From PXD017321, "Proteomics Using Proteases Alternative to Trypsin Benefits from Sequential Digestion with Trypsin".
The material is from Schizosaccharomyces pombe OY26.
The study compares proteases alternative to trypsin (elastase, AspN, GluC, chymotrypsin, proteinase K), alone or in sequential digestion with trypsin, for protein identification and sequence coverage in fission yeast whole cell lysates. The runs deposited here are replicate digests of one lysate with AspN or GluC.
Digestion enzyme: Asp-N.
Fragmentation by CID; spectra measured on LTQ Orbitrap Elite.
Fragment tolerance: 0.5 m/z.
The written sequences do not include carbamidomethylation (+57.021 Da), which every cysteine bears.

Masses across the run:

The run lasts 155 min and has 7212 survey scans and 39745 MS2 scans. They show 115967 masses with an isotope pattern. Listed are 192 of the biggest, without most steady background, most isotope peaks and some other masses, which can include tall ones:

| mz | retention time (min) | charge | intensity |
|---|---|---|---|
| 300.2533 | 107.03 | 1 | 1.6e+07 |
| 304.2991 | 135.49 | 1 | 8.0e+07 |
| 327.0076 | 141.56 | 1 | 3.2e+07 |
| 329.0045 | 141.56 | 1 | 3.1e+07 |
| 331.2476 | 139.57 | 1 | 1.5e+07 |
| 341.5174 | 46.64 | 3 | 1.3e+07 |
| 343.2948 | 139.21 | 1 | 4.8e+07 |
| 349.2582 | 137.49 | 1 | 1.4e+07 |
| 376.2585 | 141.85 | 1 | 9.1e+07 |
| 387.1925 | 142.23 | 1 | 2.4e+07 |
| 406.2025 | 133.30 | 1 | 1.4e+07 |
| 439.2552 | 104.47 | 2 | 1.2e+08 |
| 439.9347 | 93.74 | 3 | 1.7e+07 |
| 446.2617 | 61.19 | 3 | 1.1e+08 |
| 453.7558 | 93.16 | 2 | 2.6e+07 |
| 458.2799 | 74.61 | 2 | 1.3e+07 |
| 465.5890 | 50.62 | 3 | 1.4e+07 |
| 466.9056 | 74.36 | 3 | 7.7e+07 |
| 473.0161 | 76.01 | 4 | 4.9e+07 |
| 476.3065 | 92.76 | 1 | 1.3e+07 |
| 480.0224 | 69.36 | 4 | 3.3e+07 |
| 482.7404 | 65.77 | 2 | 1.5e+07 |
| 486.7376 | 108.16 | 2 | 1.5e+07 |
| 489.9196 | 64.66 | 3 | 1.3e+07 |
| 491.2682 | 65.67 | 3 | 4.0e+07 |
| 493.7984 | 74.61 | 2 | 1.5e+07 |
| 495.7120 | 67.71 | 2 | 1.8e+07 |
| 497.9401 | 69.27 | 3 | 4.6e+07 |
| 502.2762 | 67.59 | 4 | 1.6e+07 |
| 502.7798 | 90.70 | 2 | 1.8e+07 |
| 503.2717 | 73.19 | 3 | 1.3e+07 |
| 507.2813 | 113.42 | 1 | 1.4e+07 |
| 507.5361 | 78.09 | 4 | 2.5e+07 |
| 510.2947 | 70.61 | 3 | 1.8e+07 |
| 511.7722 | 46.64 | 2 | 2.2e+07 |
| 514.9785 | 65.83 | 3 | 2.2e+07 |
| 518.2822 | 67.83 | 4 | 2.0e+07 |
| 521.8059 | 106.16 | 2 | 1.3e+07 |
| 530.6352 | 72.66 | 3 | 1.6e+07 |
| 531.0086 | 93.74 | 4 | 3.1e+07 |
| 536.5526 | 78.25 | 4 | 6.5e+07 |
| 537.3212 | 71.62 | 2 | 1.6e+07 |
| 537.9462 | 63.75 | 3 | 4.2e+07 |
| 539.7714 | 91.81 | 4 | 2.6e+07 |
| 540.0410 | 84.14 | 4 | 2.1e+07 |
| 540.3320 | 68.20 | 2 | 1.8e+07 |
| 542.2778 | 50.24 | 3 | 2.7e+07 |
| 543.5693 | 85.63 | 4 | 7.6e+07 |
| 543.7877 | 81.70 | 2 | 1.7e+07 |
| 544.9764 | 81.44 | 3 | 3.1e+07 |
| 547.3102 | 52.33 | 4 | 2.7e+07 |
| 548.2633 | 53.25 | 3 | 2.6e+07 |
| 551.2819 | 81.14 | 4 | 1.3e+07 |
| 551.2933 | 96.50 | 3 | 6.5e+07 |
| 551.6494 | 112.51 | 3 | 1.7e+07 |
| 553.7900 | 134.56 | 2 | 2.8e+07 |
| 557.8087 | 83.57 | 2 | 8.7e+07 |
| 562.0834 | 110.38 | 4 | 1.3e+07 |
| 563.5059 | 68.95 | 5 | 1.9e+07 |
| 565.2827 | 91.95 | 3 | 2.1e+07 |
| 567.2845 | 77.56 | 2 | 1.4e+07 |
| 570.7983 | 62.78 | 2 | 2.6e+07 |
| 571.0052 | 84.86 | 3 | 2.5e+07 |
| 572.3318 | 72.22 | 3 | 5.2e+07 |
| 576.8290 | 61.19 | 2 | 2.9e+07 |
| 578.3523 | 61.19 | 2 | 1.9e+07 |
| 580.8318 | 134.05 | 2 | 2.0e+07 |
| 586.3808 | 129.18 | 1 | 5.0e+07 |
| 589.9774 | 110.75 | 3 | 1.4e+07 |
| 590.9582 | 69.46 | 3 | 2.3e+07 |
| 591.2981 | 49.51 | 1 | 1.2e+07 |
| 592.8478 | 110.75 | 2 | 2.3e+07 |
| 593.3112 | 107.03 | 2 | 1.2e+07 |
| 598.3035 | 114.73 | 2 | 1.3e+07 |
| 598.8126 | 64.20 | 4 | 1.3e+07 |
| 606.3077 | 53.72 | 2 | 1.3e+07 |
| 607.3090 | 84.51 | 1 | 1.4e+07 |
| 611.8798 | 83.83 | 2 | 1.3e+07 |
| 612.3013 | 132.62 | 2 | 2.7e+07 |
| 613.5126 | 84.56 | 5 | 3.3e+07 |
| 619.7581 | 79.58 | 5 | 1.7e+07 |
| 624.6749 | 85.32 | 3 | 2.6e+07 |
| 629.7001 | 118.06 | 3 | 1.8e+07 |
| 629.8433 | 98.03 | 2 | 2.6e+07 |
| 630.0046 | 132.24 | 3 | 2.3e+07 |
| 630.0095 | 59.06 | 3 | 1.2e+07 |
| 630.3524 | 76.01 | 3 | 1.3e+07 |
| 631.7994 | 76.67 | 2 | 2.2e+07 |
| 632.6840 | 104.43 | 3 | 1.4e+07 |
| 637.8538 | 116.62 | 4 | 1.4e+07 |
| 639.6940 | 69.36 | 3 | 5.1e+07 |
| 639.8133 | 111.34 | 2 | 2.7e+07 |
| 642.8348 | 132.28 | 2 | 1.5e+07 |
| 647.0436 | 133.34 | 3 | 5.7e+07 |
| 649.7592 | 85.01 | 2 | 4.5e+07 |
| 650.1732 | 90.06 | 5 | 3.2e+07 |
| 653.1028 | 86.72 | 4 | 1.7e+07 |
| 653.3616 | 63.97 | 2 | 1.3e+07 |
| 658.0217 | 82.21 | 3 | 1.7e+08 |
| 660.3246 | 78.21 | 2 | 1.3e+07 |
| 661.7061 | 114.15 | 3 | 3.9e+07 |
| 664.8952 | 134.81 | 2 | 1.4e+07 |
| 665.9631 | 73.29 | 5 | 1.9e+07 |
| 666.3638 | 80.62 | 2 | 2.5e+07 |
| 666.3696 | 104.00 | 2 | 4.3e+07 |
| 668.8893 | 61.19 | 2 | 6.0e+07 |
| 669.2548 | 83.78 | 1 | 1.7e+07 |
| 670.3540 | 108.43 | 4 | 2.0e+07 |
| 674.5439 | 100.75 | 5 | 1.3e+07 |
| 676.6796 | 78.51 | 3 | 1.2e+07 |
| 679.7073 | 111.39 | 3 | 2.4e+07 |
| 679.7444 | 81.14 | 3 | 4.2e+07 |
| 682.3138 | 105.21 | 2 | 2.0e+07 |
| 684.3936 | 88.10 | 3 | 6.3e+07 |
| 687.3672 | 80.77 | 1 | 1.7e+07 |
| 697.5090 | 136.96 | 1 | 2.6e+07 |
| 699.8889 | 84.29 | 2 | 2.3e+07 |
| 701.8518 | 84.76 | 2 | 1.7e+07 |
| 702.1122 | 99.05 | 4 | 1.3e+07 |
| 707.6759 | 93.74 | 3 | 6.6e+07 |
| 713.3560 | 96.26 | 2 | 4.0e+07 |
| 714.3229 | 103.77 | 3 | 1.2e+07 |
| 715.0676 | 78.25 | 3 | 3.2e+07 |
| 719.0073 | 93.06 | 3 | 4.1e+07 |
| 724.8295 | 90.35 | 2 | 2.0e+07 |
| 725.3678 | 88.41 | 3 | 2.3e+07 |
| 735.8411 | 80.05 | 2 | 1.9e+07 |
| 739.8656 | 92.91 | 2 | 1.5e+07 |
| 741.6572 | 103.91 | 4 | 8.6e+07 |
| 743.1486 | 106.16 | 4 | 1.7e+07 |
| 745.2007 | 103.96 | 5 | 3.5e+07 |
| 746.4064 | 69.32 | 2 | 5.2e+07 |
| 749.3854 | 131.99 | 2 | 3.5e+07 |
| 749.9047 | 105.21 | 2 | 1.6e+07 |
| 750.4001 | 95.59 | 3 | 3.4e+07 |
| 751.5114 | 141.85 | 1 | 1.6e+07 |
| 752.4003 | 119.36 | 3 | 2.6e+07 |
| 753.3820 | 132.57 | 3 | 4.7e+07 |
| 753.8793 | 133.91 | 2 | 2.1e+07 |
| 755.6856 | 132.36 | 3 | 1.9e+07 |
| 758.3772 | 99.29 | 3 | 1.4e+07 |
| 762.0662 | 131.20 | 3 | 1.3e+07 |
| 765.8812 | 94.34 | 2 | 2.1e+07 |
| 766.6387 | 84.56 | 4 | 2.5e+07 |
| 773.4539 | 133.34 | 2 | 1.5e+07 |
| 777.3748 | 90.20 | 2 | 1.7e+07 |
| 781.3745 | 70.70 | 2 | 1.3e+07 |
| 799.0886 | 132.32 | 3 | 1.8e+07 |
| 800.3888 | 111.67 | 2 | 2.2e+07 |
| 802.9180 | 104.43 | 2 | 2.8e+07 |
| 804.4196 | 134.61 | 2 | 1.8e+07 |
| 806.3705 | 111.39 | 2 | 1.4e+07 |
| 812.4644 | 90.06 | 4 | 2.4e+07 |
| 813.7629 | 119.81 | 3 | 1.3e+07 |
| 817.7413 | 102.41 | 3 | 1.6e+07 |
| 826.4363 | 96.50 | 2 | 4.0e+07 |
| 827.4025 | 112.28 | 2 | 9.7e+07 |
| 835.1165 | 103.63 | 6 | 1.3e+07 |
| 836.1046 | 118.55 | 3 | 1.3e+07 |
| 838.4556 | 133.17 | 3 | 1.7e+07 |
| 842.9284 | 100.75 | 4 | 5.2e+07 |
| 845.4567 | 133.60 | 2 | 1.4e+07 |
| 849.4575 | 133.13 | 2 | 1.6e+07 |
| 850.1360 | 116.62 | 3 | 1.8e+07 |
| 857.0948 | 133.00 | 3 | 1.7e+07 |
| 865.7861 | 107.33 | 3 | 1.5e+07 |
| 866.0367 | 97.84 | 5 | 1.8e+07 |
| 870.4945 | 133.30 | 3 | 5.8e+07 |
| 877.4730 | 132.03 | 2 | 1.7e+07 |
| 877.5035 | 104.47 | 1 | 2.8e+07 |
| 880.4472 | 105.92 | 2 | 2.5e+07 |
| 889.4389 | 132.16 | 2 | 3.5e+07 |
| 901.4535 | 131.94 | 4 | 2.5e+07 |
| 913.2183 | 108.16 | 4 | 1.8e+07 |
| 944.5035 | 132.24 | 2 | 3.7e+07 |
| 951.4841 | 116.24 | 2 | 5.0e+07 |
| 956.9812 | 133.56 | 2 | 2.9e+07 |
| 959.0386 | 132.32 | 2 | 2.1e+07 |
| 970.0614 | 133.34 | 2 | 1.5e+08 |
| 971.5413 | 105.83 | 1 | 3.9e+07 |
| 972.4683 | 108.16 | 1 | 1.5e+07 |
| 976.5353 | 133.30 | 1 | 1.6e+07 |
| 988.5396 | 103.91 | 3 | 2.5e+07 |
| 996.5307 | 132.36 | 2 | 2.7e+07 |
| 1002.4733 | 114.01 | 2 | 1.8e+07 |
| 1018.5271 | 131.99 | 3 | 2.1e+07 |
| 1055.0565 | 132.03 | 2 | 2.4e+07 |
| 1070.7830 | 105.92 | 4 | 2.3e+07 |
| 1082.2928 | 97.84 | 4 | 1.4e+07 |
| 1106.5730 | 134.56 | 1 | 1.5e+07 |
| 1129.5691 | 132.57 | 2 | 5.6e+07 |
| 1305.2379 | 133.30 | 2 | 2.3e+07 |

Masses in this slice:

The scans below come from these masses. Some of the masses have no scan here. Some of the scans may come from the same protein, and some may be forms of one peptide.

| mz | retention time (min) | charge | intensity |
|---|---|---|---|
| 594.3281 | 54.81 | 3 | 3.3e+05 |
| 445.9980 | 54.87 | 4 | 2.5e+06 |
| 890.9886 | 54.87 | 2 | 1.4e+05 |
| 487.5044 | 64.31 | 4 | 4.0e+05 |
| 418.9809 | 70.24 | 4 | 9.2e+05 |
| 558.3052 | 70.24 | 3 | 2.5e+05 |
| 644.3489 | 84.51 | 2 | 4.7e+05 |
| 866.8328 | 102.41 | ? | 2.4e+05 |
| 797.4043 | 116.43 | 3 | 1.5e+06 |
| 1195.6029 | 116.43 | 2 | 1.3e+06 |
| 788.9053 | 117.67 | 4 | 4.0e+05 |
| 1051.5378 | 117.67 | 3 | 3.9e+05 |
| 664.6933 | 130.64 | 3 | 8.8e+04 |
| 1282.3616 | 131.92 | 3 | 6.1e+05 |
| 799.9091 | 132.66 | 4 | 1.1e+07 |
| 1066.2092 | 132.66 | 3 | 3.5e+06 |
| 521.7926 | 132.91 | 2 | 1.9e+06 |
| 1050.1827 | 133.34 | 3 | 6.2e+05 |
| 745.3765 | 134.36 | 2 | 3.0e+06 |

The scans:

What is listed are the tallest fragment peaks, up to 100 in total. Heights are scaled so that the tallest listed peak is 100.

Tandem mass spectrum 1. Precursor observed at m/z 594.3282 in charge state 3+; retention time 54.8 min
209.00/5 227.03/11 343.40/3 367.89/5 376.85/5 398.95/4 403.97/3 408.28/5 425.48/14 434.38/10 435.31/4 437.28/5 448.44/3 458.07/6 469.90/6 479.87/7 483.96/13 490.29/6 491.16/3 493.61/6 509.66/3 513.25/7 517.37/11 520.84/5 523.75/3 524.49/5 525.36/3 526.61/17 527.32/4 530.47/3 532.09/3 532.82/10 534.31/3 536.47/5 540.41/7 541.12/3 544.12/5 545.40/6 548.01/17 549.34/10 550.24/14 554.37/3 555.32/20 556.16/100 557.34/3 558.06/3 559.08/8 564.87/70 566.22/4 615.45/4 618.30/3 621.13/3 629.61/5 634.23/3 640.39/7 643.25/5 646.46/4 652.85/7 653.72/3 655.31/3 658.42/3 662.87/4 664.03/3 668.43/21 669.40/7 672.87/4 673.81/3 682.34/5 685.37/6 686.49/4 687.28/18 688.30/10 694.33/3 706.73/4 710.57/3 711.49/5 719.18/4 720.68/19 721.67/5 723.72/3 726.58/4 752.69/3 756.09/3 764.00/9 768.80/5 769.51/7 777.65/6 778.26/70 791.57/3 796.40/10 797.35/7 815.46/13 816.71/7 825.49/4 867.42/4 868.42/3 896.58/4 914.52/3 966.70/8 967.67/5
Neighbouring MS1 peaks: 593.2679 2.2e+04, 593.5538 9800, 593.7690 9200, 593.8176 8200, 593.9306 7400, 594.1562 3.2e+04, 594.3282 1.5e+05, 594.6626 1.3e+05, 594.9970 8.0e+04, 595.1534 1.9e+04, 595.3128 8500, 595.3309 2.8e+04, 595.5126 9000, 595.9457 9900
Fragment matches: {"y2": 227.03, "y4": 437.28, "y6": 687.28, "y7": 815.46, "y8": 914.52, "y15^3": 556.16, "b5": 555.32, "b6": 668.43, "b7": 796.40, "b8": 867.42, "b8^2": 434.38, "b9": 966.70, "b9^2": 483.96, "b10^2": 548.01, "b14^2": 778.26, "b15^3": 564.87, "b8-18^2": 425.48, "y6 13C": 688.30, "b9 13C": 967.67}
ID: DERGPIKAVKYSPIHA, 99%

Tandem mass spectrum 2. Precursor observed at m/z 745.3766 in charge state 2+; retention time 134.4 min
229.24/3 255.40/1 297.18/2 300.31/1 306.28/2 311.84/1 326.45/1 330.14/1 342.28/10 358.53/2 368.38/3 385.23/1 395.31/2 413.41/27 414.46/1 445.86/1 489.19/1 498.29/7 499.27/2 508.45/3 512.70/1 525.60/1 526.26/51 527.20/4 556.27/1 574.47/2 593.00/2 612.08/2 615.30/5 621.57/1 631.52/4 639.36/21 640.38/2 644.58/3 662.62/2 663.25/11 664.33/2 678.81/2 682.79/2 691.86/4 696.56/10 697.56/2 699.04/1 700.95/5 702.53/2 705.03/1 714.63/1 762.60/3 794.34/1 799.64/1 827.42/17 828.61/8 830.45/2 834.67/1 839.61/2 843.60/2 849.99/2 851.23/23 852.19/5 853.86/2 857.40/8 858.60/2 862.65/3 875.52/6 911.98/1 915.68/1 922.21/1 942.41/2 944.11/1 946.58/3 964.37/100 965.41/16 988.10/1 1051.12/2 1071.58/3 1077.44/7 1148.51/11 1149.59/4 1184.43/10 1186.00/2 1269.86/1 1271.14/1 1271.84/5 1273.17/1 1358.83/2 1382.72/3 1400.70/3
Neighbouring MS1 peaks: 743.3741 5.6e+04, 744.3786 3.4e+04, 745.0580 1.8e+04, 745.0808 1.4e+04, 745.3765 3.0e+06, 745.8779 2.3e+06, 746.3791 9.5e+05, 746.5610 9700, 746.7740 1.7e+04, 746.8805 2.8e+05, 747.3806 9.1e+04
Fragment matches: {"y6": 663.25, "y8": 851.23, "y9": 964.37, "y10": 1077.44, "y11": 1148.51, "b3": 342.28, "b5": 526.26, "b6": 639.36, "b7": 696.56, "b8": 827.42, "b9": 942.41, "b10": 1071.58, "b11": 1184.43, "b13": 1400.70, "b13-18": 1382.72, "a5": 498.29, "b5 13C": 527.20, "b6 13C": 640.38, "y6 13C": 664.33, "b7 13C": 697.56, "b8 13C": 828.61, "y8 13C": 852.19, "y9 13C": 965.41, "y11 13C": 1149.59}
ID: DIIAILGMDELSEA, 99%

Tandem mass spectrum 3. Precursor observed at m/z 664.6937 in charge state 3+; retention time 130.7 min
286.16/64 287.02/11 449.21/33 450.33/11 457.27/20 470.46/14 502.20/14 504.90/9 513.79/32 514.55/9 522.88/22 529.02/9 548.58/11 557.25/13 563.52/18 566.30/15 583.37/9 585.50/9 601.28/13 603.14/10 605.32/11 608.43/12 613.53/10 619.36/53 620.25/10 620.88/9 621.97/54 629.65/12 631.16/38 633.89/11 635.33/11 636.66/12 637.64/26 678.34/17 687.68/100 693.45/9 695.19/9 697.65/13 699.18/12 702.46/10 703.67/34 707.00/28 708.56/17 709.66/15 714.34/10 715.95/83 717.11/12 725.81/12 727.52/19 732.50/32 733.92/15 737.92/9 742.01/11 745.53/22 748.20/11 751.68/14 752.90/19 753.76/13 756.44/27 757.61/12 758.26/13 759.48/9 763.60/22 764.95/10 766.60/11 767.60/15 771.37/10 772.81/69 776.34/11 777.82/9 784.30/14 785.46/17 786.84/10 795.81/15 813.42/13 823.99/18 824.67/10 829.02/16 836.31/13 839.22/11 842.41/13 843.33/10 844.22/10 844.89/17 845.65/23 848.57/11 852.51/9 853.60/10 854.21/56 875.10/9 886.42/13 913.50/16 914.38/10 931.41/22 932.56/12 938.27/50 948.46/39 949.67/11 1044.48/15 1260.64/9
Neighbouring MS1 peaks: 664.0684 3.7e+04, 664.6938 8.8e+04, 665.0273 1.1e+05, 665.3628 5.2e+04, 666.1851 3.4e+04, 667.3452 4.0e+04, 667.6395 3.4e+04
Fragment matches: {"y3": 286.16, "y4": 449.21, "y6": 619.36, "y7": 732.50, "y9": 948.46, "y14^2": 752.90, "b6": 601.28, "b9": 931.41, "b10": 1044.48, "b10^2": 522.88, "b11^2": 566.30, "b12": 1260.64, "b12^2": 631.16, "b13^2": 687.68, "b14^2": 715.95, "b15^2": 772.81, "b16^2": 854.21, "b18^2": 938.27, "b9-18": 913.50, "b10-18^2": 513.79, "b12-18^2": 621.97, "y4 13C": 450.33, "y6 13C": 620.25, "b9-18 13C": 914.38, "b9 13C": 932.56}
ID: DATTVLSRSISELGIYPAV, 99%

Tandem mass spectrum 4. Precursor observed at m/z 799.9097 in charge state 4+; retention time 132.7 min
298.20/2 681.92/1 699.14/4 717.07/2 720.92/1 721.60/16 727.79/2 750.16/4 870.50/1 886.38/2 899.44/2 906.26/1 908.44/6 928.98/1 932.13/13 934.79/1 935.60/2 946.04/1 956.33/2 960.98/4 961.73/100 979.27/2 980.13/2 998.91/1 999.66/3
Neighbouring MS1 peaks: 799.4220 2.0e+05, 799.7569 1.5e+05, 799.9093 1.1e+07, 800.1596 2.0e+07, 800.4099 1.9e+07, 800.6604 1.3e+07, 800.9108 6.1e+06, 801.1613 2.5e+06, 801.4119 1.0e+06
Fragment matches: {"b26^3": 932.13}
ID: DSLPESAFYMVGSIDDAVKKAEKIAQELAA, 60%

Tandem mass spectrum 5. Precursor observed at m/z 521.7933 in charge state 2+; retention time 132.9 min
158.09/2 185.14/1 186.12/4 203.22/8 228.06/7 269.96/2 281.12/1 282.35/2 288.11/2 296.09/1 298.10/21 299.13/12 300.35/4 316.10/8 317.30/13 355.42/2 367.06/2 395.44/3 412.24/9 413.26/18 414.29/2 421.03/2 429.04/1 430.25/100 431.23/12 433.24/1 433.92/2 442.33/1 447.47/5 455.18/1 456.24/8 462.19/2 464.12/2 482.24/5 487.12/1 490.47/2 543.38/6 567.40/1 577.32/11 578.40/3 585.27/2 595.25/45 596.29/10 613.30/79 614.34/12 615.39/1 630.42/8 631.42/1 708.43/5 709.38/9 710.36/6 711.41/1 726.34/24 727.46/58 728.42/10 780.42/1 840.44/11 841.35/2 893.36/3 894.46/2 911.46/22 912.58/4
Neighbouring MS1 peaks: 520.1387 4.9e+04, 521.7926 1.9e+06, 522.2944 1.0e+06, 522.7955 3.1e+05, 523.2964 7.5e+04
Fragment matches: {"y3": 317.30, "y4": 430.25, "y5": 543.38, "y6": 630.42, "y7": 727.46, "b3": 316.10, "b4": 413.26, "b6": 613.30, "b7": 726.34, "b9": 911.46, "y4-18": 412.24, "b3-18": 298.10, "b5-18": 482.24, "b6-18": 595.25, "b7-18": 708.43, "b9-18": 893.36, "y2 or b2": 203.22, "y7-18 or b7-17": 709.38, "b8 or y8": 840.44, "b4 13C": 414.29, "y4 13C": 431.23, "b6-18 13C": 596.29, "b6 13C": 614.34, "y6 13C": 631.42, "y7 13C": 728.42, "b9 13C": 912.58}
ID: DSLPSILNAL, 99%

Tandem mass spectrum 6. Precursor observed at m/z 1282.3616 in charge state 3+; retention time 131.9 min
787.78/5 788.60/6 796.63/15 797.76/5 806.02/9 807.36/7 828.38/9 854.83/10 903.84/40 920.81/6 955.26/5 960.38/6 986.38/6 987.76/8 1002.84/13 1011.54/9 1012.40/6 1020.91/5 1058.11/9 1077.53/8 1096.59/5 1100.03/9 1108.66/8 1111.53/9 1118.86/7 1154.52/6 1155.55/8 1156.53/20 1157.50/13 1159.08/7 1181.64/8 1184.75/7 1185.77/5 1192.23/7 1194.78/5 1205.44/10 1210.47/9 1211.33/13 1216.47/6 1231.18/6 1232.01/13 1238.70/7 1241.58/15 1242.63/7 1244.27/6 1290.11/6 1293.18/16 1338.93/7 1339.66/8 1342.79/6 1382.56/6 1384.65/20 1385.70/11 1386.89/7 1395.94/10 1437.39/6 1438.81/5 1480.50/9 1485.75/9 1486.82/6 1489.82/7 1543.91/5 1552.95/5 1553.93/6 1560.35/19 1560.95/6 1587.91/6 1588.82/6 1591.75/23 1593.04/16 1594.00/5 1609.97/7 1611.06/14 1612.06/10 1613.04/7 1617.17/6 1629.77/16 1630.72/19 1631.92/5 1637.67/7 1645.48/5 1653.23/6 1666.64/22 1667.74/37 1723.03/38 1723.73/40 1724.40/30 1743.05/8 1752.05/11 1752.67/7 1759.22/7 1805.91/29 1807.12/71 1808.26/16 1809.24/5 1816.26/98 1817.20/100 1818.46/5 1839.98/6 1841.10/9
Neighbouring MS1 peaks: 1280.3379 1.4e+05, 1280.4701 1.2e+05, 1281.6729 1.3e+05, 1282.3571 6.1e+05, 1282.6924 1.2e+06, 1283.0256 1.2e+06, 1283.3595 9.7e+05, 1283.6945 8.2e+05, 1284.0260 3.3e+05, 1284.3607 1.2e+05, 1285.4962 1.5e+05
Fragment matches: {"y11": 1184.75, "y15": 1552.95, "y16": 1609.97, "y18": 1805.91, "y18^2": 903.84, "y22^2": 1108.66, "y25^2": 1231.18, "b8": 828.38, "b10": 986.38, "b12": 1156.53, "b14": 1384.65, "b15": 1485.75, "b17": 1629.77, "b19": 1839.98, "b34^2": 1666.64, "b34^3": 1111.53, "b35^2": 1723.03, "b37^2": 1816.26, "y16-18": 1591.75, "b21-18^2": 1011.54, "b37-18^2": 1807.12, "a13": 1241.58, "b12 13C": 1157.50, "y11 13C": 1185.77, "b14 13C": 1385.70, "b15 13C": 1486.82, "y15 13C": 1553.93, "b17 13C": 1630.72}
ID: DGTEGLVRGTAVIDTGSPISIPVGPGTLGRIMNVIGEPV, 90%

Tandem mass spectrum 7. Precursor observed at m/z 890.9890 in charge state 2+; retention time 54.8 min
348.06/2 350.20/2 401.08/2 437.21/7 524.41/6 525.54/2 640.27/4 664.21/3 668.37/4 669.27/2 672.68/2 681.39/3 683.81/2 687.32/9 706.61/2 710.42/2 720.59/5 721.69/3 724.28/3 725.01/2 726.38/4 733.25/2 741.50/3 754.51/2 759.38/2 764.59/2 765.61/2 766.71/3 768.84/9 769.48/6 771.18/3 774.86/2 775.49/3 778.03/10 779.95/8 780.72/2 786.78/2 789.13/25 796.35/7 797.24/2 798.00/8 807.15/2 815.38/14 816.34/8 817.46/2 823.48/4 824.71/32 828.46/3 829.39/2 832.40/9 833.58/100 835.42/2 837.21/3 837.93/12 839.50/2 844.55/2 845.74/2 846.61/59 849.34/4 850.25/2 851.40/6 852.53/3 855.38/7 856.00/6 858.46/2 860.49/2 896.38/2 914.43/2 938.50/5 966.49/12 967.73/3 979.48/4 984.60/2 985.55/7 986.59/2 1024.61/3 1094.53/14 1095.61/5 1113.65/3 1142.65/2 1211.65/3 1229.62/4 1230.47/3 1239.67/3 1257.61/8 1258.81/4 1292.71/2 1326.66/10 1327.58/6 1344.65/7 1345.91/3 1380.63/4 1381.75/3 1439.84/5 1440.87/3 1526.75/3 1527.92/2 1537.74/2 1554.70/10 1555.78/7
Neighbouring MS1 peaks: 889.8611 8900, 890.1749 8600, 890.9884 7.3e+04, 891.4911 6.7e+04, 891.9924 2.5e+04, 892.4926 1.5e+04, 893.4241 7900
The same neutral mass as scan 1, in a different charge state and at about the same time. Recurring here: that scan's b6, b7, b9, b14^2, y4, y6, y7 and y8.
Fragment matches: {"y4": 437.21, "y6": 687.32, "y7": 815.38, "y8": 914.43, "y9": 985.55, "y10": 1113.65, "y14^2": 768.84, "y15^2": 833.58, "b3": 401.08, "b6": 668.37, "b7": 796.35, "b9": 966.49, "b10": 1094.53, "b11": 1257.61, "b12": 1344.65, "b14": 1554.70, "b14^2": 778.03, "b15^2": 846.61, "y15-18^2": 824.71, "b8-18": 849.34, "b11-18": 1239.67, "b12-18": 1326.66, "b14-17": 1537.74, "a6": 640.27, "a9": 938.50, "a11": 1229.62, "b15-17^2 or b15-18^2": 837.93, "b7 13C": 797.24, "y7 13C": 816.34, "b8-18 13C": 850.25, "y9 13C": 986.59, "b14 13C": 1555.78}
ID: DERGPIKAVKYSPIHA, 99%

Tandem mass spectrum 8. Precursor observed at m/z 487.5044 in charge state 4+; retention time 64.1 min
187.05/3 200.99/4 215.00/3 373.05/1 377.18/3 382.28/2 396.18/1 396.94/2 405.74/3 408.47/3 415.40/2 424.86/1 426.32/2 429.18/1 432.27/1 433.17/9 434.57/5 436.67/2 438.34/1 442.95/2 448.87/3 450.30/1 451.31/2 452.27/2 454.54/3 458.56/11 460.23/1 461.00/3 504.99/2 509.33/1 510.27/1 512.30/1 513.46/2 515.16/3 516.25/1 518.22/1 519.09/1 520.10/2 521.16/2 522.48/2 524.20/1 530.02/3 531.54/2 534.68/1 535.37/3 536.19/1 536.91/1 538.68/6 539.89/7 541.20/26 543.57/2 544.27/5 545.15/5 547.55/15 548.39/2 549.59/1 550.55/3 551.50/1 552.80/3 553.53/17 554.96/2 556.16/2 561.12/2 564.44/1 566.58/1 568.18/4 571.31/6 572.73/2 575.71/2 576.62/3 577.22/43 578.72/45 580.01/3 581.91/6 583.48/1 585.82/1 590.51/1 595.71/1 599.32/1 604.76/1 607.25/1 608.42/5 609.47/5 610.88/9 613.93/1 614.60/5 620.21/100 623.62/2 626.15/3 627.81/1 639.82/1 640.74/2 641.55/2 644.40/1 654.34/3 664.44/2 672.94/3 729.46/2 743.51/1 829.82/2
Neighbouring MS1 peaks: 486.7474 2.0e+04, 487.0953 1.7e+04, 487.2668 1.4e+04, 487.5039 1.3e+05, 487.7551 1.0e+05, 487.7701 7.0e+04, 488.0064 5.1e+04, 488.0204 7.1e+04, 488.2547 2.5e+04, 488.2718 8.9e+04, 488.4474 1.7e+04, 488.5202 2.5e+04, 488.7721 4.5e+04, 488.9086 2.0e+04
Fragment matches: none made
ID: no peptide assigned

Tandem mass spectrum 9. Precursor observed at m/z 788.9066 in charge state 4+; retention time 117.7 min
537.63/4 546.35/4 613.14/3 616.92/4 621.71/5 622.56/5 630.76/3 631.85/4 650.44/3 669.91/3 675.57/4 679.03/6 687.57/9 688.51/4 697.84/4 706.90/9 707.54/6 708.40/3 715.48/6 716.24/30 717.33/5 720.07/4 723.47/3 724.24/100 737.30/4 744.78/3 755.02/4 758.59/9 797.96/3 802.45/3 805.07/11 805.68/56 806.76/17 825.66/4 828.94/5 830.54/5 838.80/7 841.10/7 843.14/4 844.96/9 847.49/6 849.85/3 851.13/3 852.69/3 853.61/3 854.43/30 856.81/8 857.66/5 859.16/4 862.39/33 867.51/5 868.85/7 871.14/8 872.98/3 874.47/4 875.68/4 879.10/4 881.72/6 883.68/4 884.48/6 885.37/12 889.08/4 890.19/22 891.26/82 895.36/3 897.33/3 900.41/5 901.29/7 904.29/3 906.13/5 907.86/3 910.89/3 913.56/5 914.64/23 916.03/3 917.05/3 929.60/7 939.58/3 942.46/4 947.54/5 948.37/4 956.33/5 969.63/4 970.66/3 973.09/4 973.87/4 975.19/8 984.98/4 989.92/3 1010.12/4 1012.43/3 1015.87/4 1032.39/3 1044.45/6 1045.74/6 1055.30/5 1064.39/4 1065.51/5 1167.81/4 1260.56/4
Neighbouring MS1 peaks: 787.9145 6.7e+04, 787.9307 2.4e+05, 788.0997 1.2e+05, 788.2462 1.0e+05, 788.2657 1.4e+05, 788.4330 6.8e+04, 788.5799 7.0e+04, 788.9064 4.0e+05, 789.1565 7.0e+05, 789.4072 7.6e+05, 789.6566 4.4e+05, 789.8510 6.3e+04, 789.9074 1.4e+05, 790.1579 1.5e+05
Fragment matches: {"y7": 854.43, "y13^2": 724.24, "y14^2": 805.68, "y15^2": 862.39, "y16^2": 890.19, "b13^2": 687.57, "b14^2": 716.24, "b9-17": 914.64, "b14-18^2": 706.90, "b16-18^2": 844.96}
ID: DATTVLSRSISELGIYPAVDPLDSKSRMM, 99%

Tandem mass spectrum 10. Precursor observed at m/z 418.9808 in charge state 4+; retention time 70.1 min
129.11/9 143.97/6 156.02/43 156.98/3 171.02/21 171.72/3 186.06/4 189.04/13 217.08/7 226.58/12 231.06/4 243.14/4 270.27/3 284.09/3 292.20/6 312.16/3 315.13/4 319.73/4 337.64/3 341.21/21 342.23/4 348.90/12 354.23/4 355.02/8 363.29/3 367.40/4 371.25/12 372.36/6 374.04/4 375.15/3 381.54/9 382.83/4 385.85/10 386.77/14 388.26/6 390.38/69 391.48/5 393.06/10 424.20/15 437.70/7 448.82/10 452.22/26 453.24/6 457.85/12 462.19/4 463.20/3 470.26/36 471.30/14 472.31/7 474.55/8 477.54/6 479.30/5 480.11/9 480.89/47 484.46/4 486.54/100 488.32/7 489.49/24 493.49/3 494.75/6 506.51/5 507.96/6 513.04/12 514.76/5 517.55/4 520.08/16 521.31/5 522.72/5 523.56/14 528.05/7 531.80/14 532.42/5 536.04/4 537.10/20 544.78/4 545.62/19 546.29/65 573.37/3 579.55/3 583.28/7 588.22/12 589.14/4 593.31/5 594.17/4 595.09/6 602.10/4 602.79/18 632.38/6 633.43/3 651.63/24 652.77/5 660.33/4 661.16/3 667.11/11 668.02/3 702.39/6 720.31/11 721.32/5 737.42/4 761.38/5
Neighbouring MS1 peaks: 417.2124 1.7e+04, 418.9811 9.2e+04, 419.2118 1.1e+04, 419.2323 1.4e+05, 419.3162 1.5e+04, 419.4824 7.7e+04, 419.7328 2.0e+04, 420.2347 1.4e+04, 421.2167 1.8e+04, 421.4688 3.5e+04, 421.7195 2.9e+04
Fragment matches: {"y1": 156.02, "y2": 284.09, "y3": 341.21, "y4": 470.26, "y5": 583.28, "y6^2": 348.90, "y11^3": 448.82, "y12^3": 486.54, "y13^3": 520.08, "b2": 217.08, "b5": 573.37, "b6": 720.31, "b8^2": 489.49, "b9^2": 546.29, "b10^2": 602.79, "b11^2": 667.11, "y4-18": 452.22, "a2": 189.04, "y4 13C": 471.30, "b6 13C": 721.32}
ID: DTIRSFKEILEGKH, 99%

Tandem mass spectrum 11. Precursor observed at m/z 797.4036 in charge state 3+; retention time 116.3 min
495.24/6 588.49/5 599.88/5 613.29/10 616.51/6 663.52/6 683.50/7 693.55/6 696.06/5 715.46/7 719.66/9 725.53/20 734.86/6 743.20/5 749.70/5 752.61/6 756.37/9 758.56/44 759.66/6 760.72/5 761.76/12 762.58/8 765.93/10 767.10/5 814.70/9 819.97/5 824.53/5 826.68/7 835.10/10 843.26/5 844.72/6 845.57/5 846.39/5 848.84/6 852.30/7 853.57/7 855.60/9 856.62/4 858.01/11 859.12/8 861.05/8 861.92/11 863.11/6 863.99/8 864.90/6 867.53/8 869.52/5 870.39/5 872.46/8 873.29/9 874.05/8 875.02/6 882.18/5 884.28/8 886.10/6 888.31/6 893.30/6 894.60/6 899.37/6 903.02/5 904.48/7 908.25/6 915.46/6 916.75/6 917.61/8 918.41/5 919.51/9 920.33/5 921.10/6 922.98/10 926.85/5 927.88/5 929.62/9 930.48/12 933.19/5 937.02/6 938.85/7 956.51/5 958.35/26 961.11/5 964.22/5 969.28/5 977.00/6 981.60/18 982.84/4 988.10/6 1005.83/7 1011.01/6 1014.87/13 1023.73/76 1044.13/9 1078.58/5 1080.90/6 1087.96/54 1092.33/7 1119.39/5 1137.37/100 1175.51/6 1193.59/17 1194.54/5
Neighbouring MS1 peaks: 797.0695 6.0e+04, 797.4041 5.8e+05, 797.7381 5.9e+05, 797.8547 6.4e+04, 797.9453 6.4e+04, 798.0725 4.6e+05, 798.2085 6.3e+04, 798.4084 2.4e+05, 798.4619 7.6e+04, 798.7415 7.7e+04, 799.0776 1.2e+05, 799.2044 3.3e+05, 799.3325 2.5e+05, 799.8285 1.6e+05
Fragment matches: {"y16^2": 872.46, "b8": 904.48, "b11": 1193.59, "b19^2": 1023.73, "b20^2": 1087.96, "b21^2": 1137.37, "b17-18^2": 929.62, "b11 13C": 1194.54}
ID: DAPSFEEQSTTPEILETGIKVV, 90%

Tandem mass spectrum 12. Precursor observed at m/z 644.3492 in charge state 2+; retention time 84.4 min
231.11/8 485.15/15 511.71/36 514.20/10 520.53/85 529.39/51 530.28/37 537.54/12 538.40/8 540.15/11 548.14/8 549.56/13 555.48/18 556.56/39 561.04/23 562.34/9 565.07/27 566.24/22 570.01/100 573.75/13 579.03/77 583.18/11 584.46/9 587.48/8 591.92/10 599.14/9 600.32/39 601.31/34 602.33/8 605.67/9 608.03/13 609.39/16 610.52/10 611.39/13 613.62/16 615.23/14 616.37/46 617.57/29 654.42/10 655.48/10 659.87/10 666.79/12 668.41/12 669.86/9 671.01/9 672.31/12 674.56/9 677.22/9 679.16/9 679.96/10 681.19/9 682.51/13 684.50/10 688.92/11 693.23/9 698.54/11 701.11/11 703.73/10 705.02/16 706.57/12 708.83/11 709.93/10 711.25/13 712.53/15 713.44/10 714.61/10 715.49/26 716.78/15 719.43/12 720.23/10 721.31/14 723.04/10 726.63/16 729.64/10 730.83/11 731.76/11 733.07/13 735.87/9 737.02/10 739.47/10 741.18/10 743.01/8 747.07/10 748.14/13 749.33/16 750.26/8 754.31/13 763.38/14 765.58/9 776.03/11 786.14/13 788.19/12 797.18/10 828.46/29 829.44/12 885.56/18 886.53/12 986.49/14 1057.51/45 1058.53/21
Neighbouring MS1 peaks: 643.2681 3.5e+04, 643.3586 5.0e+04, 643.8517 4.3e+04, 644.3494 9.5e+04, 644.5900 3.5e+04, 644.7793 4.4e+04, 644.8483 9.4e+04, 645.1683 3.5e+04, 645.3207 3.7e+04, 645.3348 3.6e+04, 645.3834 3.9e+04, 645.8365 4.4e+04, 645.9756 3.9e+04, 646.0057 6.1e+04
Fragment matches: {"y2": 231.11, "y6": 616.37, "y7": 715.49, "y9": 885.56, "b7": 672.31, "b10": 986.49, "b11": 1057.51, "b11^2": 529.39, "b12^2": 579.03, "b8 or y8": 828.46, "y9 13C": 886.53, "b11 13C": 1058.53}
ID: DGTEGLVRGTAVI, 99%

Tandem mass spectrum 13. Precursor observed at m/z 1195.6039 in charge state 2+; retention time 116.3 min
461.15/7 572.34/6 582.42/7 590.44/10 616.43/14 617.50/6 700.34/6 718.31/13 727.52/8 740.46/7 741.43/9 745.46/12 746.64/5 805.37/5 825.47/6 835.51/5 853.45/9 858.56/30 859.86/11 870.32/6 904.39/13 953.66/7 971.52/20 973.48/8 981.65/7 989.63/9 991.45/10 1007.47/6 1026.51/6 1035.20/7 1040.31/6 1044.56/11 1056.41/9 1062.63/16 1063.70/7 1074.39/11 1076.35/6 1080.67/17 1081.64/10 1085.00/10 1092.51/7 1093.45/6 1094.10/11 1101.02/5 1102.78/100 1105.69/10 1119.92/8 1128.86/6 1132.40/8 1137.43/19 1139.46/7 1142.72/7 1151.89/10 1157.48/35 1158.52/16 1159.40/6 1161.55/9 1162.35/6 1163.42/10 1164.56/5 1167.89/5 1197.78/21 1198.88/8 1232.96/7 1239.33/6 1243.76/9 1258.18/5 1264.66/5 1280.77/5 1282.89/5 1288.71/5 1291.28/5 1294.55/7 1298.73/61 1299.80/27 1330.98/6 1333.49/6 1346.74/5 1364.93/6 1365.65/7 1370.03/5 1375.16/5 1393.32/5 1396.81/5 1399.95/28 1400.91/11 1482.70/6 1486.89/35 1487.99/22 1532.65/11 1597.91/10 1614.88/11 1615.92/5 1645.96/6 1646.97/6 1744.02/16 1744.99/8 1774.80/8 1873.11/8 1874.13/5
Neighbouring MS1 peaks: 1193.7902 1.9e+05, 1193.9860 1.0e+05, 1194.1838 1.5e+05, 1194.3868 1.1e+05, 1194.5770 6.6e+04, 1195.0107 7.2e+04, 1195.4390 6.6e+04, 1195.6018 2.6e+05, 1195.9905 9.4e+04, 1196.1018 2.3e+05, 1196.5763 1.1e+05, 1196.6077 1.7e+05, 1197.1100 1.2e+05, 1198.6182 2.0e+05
Fragment matches: {"y6": 616.43, "y7": 745.46, "y8": 858.56, "y9": 971.52, "y11": 1197.78, "y12": 1298.73, "y13": 1399.95, "y14": 1486.89, "y15": 1614.88, "y16": 1744.02, "y17": 1873.11, "y20^2": 1102.78, "b8": 904.39, "b9": 991.45, "b10": 1092.51, "b14": 1532.65, "b16": 1774.80, "y7-18": 727.52, "y9-18": 953.66, "y11-18^2": 590.44, "y12-18": 1280.77, "y15-17": 1597.91, "b9-18": 973.48, "b10-18": 1074.39, "y6 13C": 617.50, "y7 13C": 746.64, "y11 13C": 1198.88, "y12 13C": 1299.80, "y13 13C": 1400.91, "y14 13C": 1487.99, "y15 13C": 1615.92, "y16 13C": 1744.99, "y17 13C": 1874.13}
ID: DAPSFEEQSTTPEILETGIKVV, 99%

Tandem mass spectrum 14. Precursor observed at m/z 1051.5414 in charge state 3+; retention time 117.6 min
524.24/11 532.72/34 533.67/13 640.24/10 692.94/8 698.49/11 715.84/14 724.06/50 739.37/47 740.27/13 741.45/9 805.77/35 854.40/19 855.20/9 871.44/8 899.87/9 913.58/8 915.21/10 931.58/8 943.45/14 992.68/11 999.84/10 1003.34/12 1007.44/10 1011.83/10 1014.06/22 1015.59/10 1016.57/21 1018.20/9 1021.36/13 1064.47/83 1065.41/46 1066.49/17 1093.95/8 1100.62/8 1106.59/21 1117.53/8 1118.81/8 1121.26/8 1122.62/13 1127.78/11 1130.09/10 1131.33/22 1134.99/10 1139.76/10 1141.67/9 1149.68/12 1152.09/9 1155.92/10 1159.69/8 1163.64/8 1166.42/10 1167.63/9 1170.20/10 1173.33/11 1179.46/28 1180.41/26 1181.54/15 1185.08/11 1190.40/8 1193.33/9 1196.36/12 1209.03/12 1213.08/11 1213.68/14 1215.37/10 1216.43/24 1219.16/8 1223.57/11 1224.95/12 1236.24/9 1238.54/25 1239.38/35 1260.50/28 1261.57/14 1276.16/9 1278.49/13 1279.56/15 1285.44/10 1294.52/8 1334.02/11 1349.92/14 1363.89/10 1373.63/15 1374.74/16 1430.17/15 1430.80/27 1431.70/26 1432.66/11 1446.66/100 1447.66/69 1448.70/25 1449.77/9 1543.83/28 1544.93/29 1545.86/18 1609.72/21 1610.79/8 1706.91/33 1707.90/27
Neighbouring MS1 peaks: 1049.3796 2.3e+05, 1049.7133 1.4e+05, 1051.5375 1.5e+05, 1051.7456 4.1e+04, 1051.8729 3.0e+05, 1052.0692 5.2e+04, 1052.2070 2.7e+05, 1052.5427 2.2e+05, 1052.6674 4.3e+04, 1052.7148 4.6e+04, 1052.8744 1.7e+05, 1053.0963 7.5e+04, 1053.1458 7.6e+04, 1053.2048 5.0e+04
Same neutral mass as scan 9, at another charge and at about the same time. Shared peaks include scan 9's b14^2, y7, y13^2 and y14^2.
Fragment matches: {"y4": 524.24, "y6": 739.37, "y7": 854.40, "y9": 1064.47, "y9^2": 532.72, "y10": 1179.46, "y11": 1278.49, "y13": 1446.66, "y13^2": 724.06, "y14": 1609.72, "y14^2": 805.77, "y18^2": 1011.83, "b9": 931.58, "b13": 1373.63, "b14": 1430.80, "b14^2": 715.84, "b15": 1543.83, "b16": 1706.91, "b21^2": 1093.95, "b9-18": 913.58, "b12 or y11-18": 1260.50, "y6 13C": 740.27, "y7 13C": 855.20, "y9 13C": 1065.41, "y10 13C": 1180.41, "b14 13C": 1431.70, "y13 13C": 1447.66, "b15 13C": 1544.93, "y14 13C": 1610.79, "b16 13C": 1707.90}
ID: DATTVLSRSISELGIYPAVDPLDSKSRMM, 99%

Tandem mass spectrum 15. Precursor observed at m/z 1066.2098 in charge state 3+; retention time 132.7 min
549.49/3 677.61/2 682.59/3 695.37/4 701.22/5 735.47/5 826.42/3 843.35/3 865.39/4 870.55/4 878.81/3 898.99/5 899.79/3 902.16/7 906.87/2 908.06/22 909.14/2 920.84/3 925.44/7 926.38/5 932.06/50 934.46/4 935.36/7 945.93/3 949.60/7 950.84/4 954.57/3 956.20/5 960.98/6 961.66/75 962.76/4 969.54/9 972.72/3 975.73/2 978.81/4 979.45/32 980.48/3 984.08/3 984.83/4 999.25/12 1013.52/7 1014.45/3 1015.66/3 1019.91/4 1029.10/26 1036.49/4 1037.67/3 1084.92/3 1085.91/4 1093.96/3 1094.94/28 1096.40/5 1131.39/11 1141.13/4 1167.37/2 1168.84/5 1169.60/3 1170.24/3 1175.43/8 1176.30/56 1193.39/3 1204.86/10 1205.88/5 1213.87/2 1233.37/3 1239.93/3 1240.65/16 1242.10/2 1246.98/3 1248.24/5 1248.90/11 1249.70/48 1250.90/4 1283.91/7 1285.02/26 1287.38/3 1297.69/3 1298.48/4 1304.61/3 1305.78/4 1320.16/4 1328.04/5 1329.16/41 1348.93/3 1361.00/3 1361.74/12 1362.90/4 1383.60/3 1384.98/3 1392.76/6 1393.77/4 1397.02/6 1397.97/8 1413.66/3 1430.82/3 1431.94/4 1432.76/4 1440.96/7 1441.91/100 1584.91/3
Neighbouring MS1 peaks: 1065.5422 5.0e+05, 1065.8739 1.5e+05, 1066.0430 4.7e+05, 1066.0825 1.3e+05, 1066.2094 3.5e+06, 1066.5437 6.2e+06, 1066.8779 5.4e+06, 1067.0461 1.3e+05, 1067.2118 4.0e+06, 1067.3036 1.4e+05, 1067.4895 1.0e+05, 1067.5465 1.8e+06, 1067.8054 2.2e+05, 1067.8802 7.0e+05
Fragment matches: {"y15": 1584.91, "y19^2": 979.45, "y23^2": 1248.90, "y24^2": 1285.02, "y27^3": 961.66, "y28^3": 999.25, "b11": 1240.65, "b12": 1297.69, "b26^3": 932.06}
ID: DSLPESAFYMVGSIDDAVKKAEKIAQELAA, 99%

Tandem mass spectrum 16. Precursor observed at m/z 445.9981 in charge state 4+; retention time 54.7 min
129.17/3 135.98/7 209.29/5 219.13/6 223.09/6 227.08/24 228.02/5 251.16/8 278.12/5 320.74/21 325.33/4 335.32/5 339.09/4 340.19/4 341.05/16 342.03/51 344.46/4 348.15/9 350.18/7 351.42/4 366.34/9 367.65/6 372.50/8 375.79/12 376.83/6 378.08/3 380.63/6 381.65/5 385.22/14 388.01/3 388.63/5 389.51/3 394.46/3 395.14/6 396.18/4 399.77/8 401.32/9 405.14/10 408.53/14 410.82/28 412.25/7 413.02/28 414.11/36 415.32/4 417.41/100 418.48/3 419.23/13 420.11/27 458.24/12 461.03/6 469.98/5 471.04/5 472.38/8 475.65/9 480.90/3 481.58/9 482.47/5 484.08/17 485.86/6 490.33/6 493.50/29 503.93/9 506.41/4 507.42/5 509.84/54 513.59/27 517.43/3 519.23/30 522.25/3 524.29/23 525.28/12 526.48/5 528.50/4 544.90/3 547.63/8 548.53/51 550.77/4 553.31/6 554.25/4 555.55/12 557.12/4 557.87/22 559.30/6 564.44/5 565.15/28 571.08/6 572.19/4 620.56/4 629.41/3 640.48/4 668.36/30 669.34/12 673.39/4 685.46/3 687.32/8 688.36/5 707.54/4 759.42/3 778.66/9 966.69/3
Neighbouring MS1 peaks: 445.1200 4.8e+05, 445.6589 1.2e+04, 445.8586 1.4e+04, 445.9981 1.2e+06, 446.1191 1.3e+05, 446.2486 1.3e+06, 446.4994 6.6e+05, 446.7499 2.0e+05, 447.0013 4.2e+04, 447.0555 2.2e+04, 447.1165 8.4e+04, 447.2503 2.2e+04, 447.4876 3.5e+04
Same neutral mass as scan 7, in a different charge state and at about the same time. Recurring here: that scan's b3, b6, b9 and y6.
Fragment matches: {"y5": 524.29, "y6": 687.32, "y7^2": 408.53, "y9^2": 493.50, "b3": 401.32, "b4": 458.24, "b6": 668.36, "b9": 966.69, "b9^2": 484.08, "b11^2": 629.41, "b13^3": 481.58, "b14^3": 519.23, "y4-18": 419.23, "y2 or b2-18": 227.08, "y6 13C": 688.36}
ID: DERGPIKAVKYSPIHA, 99%

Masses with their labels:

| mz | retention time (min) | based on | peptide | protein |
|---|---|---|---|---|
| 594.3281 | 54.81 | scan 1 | DERGPIKAVKYSPIHA | atp2 |
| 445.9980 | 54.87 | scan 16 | DERGPIKAVKYSPIHA | atp2 |
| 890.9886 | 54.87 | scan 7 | DERGPIKAVKYSPIHA | atp2 |
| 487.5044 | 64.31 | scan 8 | unassigned | - |
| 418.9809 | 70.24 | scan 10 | DTIRSFKEILEGKH | atp2 |
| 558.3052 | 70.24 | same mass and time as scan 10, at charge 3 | DTIRSFKEILEGKH | atp2 |
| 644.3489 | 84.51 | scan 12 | DGTEGLVRGTAVI | atp2 |
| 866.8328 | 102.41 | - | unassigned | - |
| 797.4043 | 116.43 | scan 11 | DAPSFEEQSTTPEILETGIKVV | atp2 |
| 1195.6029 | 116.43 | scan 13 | DAPSFEEQSTTPEILETGIKVV | atp2 |
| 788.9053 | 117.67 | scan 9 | DATTVLSRSISELGIYPAVDPLDSKSRMM | atp2 |
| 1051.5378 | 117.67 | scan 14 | DATTVLSRSISELGIYPAVDPLDSKSRMM | atp2 |
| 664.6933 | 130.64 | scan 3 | DATTVLSRSISELGIYPAV | atp2 |
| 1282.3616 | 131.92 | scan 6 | DGTEGLVRGTAVIDTGSPISIPVGPGTLGRIMNVIGEPV | atp2 |
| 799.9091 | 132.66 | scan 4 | DSLPESAFYMVGSIDDAVKKAEKIAQELAA (uncertain) | atp2, if the peptide is right |
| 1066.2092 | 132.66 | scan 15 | DSLPESAFYMVGSIDDAVKKAEKIAQELAA | atp2 |
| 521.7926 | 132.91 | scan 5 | DSLPSILNAL | atp2 |
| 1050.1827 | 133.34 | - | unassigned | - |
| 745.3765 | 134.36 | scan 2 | DIIAILGMDELSEA | atp2 |

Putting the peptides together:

- Scans 1, 2, 3, 5, 6, 7, 9, 10, 11, 12, 13, 14, 15 and 16: 10 peptides of ATP synthase subunit beta, mitochondrial (atp2, P22068). These scans cover residues 73-82, 111-187, 376-404, 432-445 and 482-525 of its 525 residues. Scan 4 may belong here too.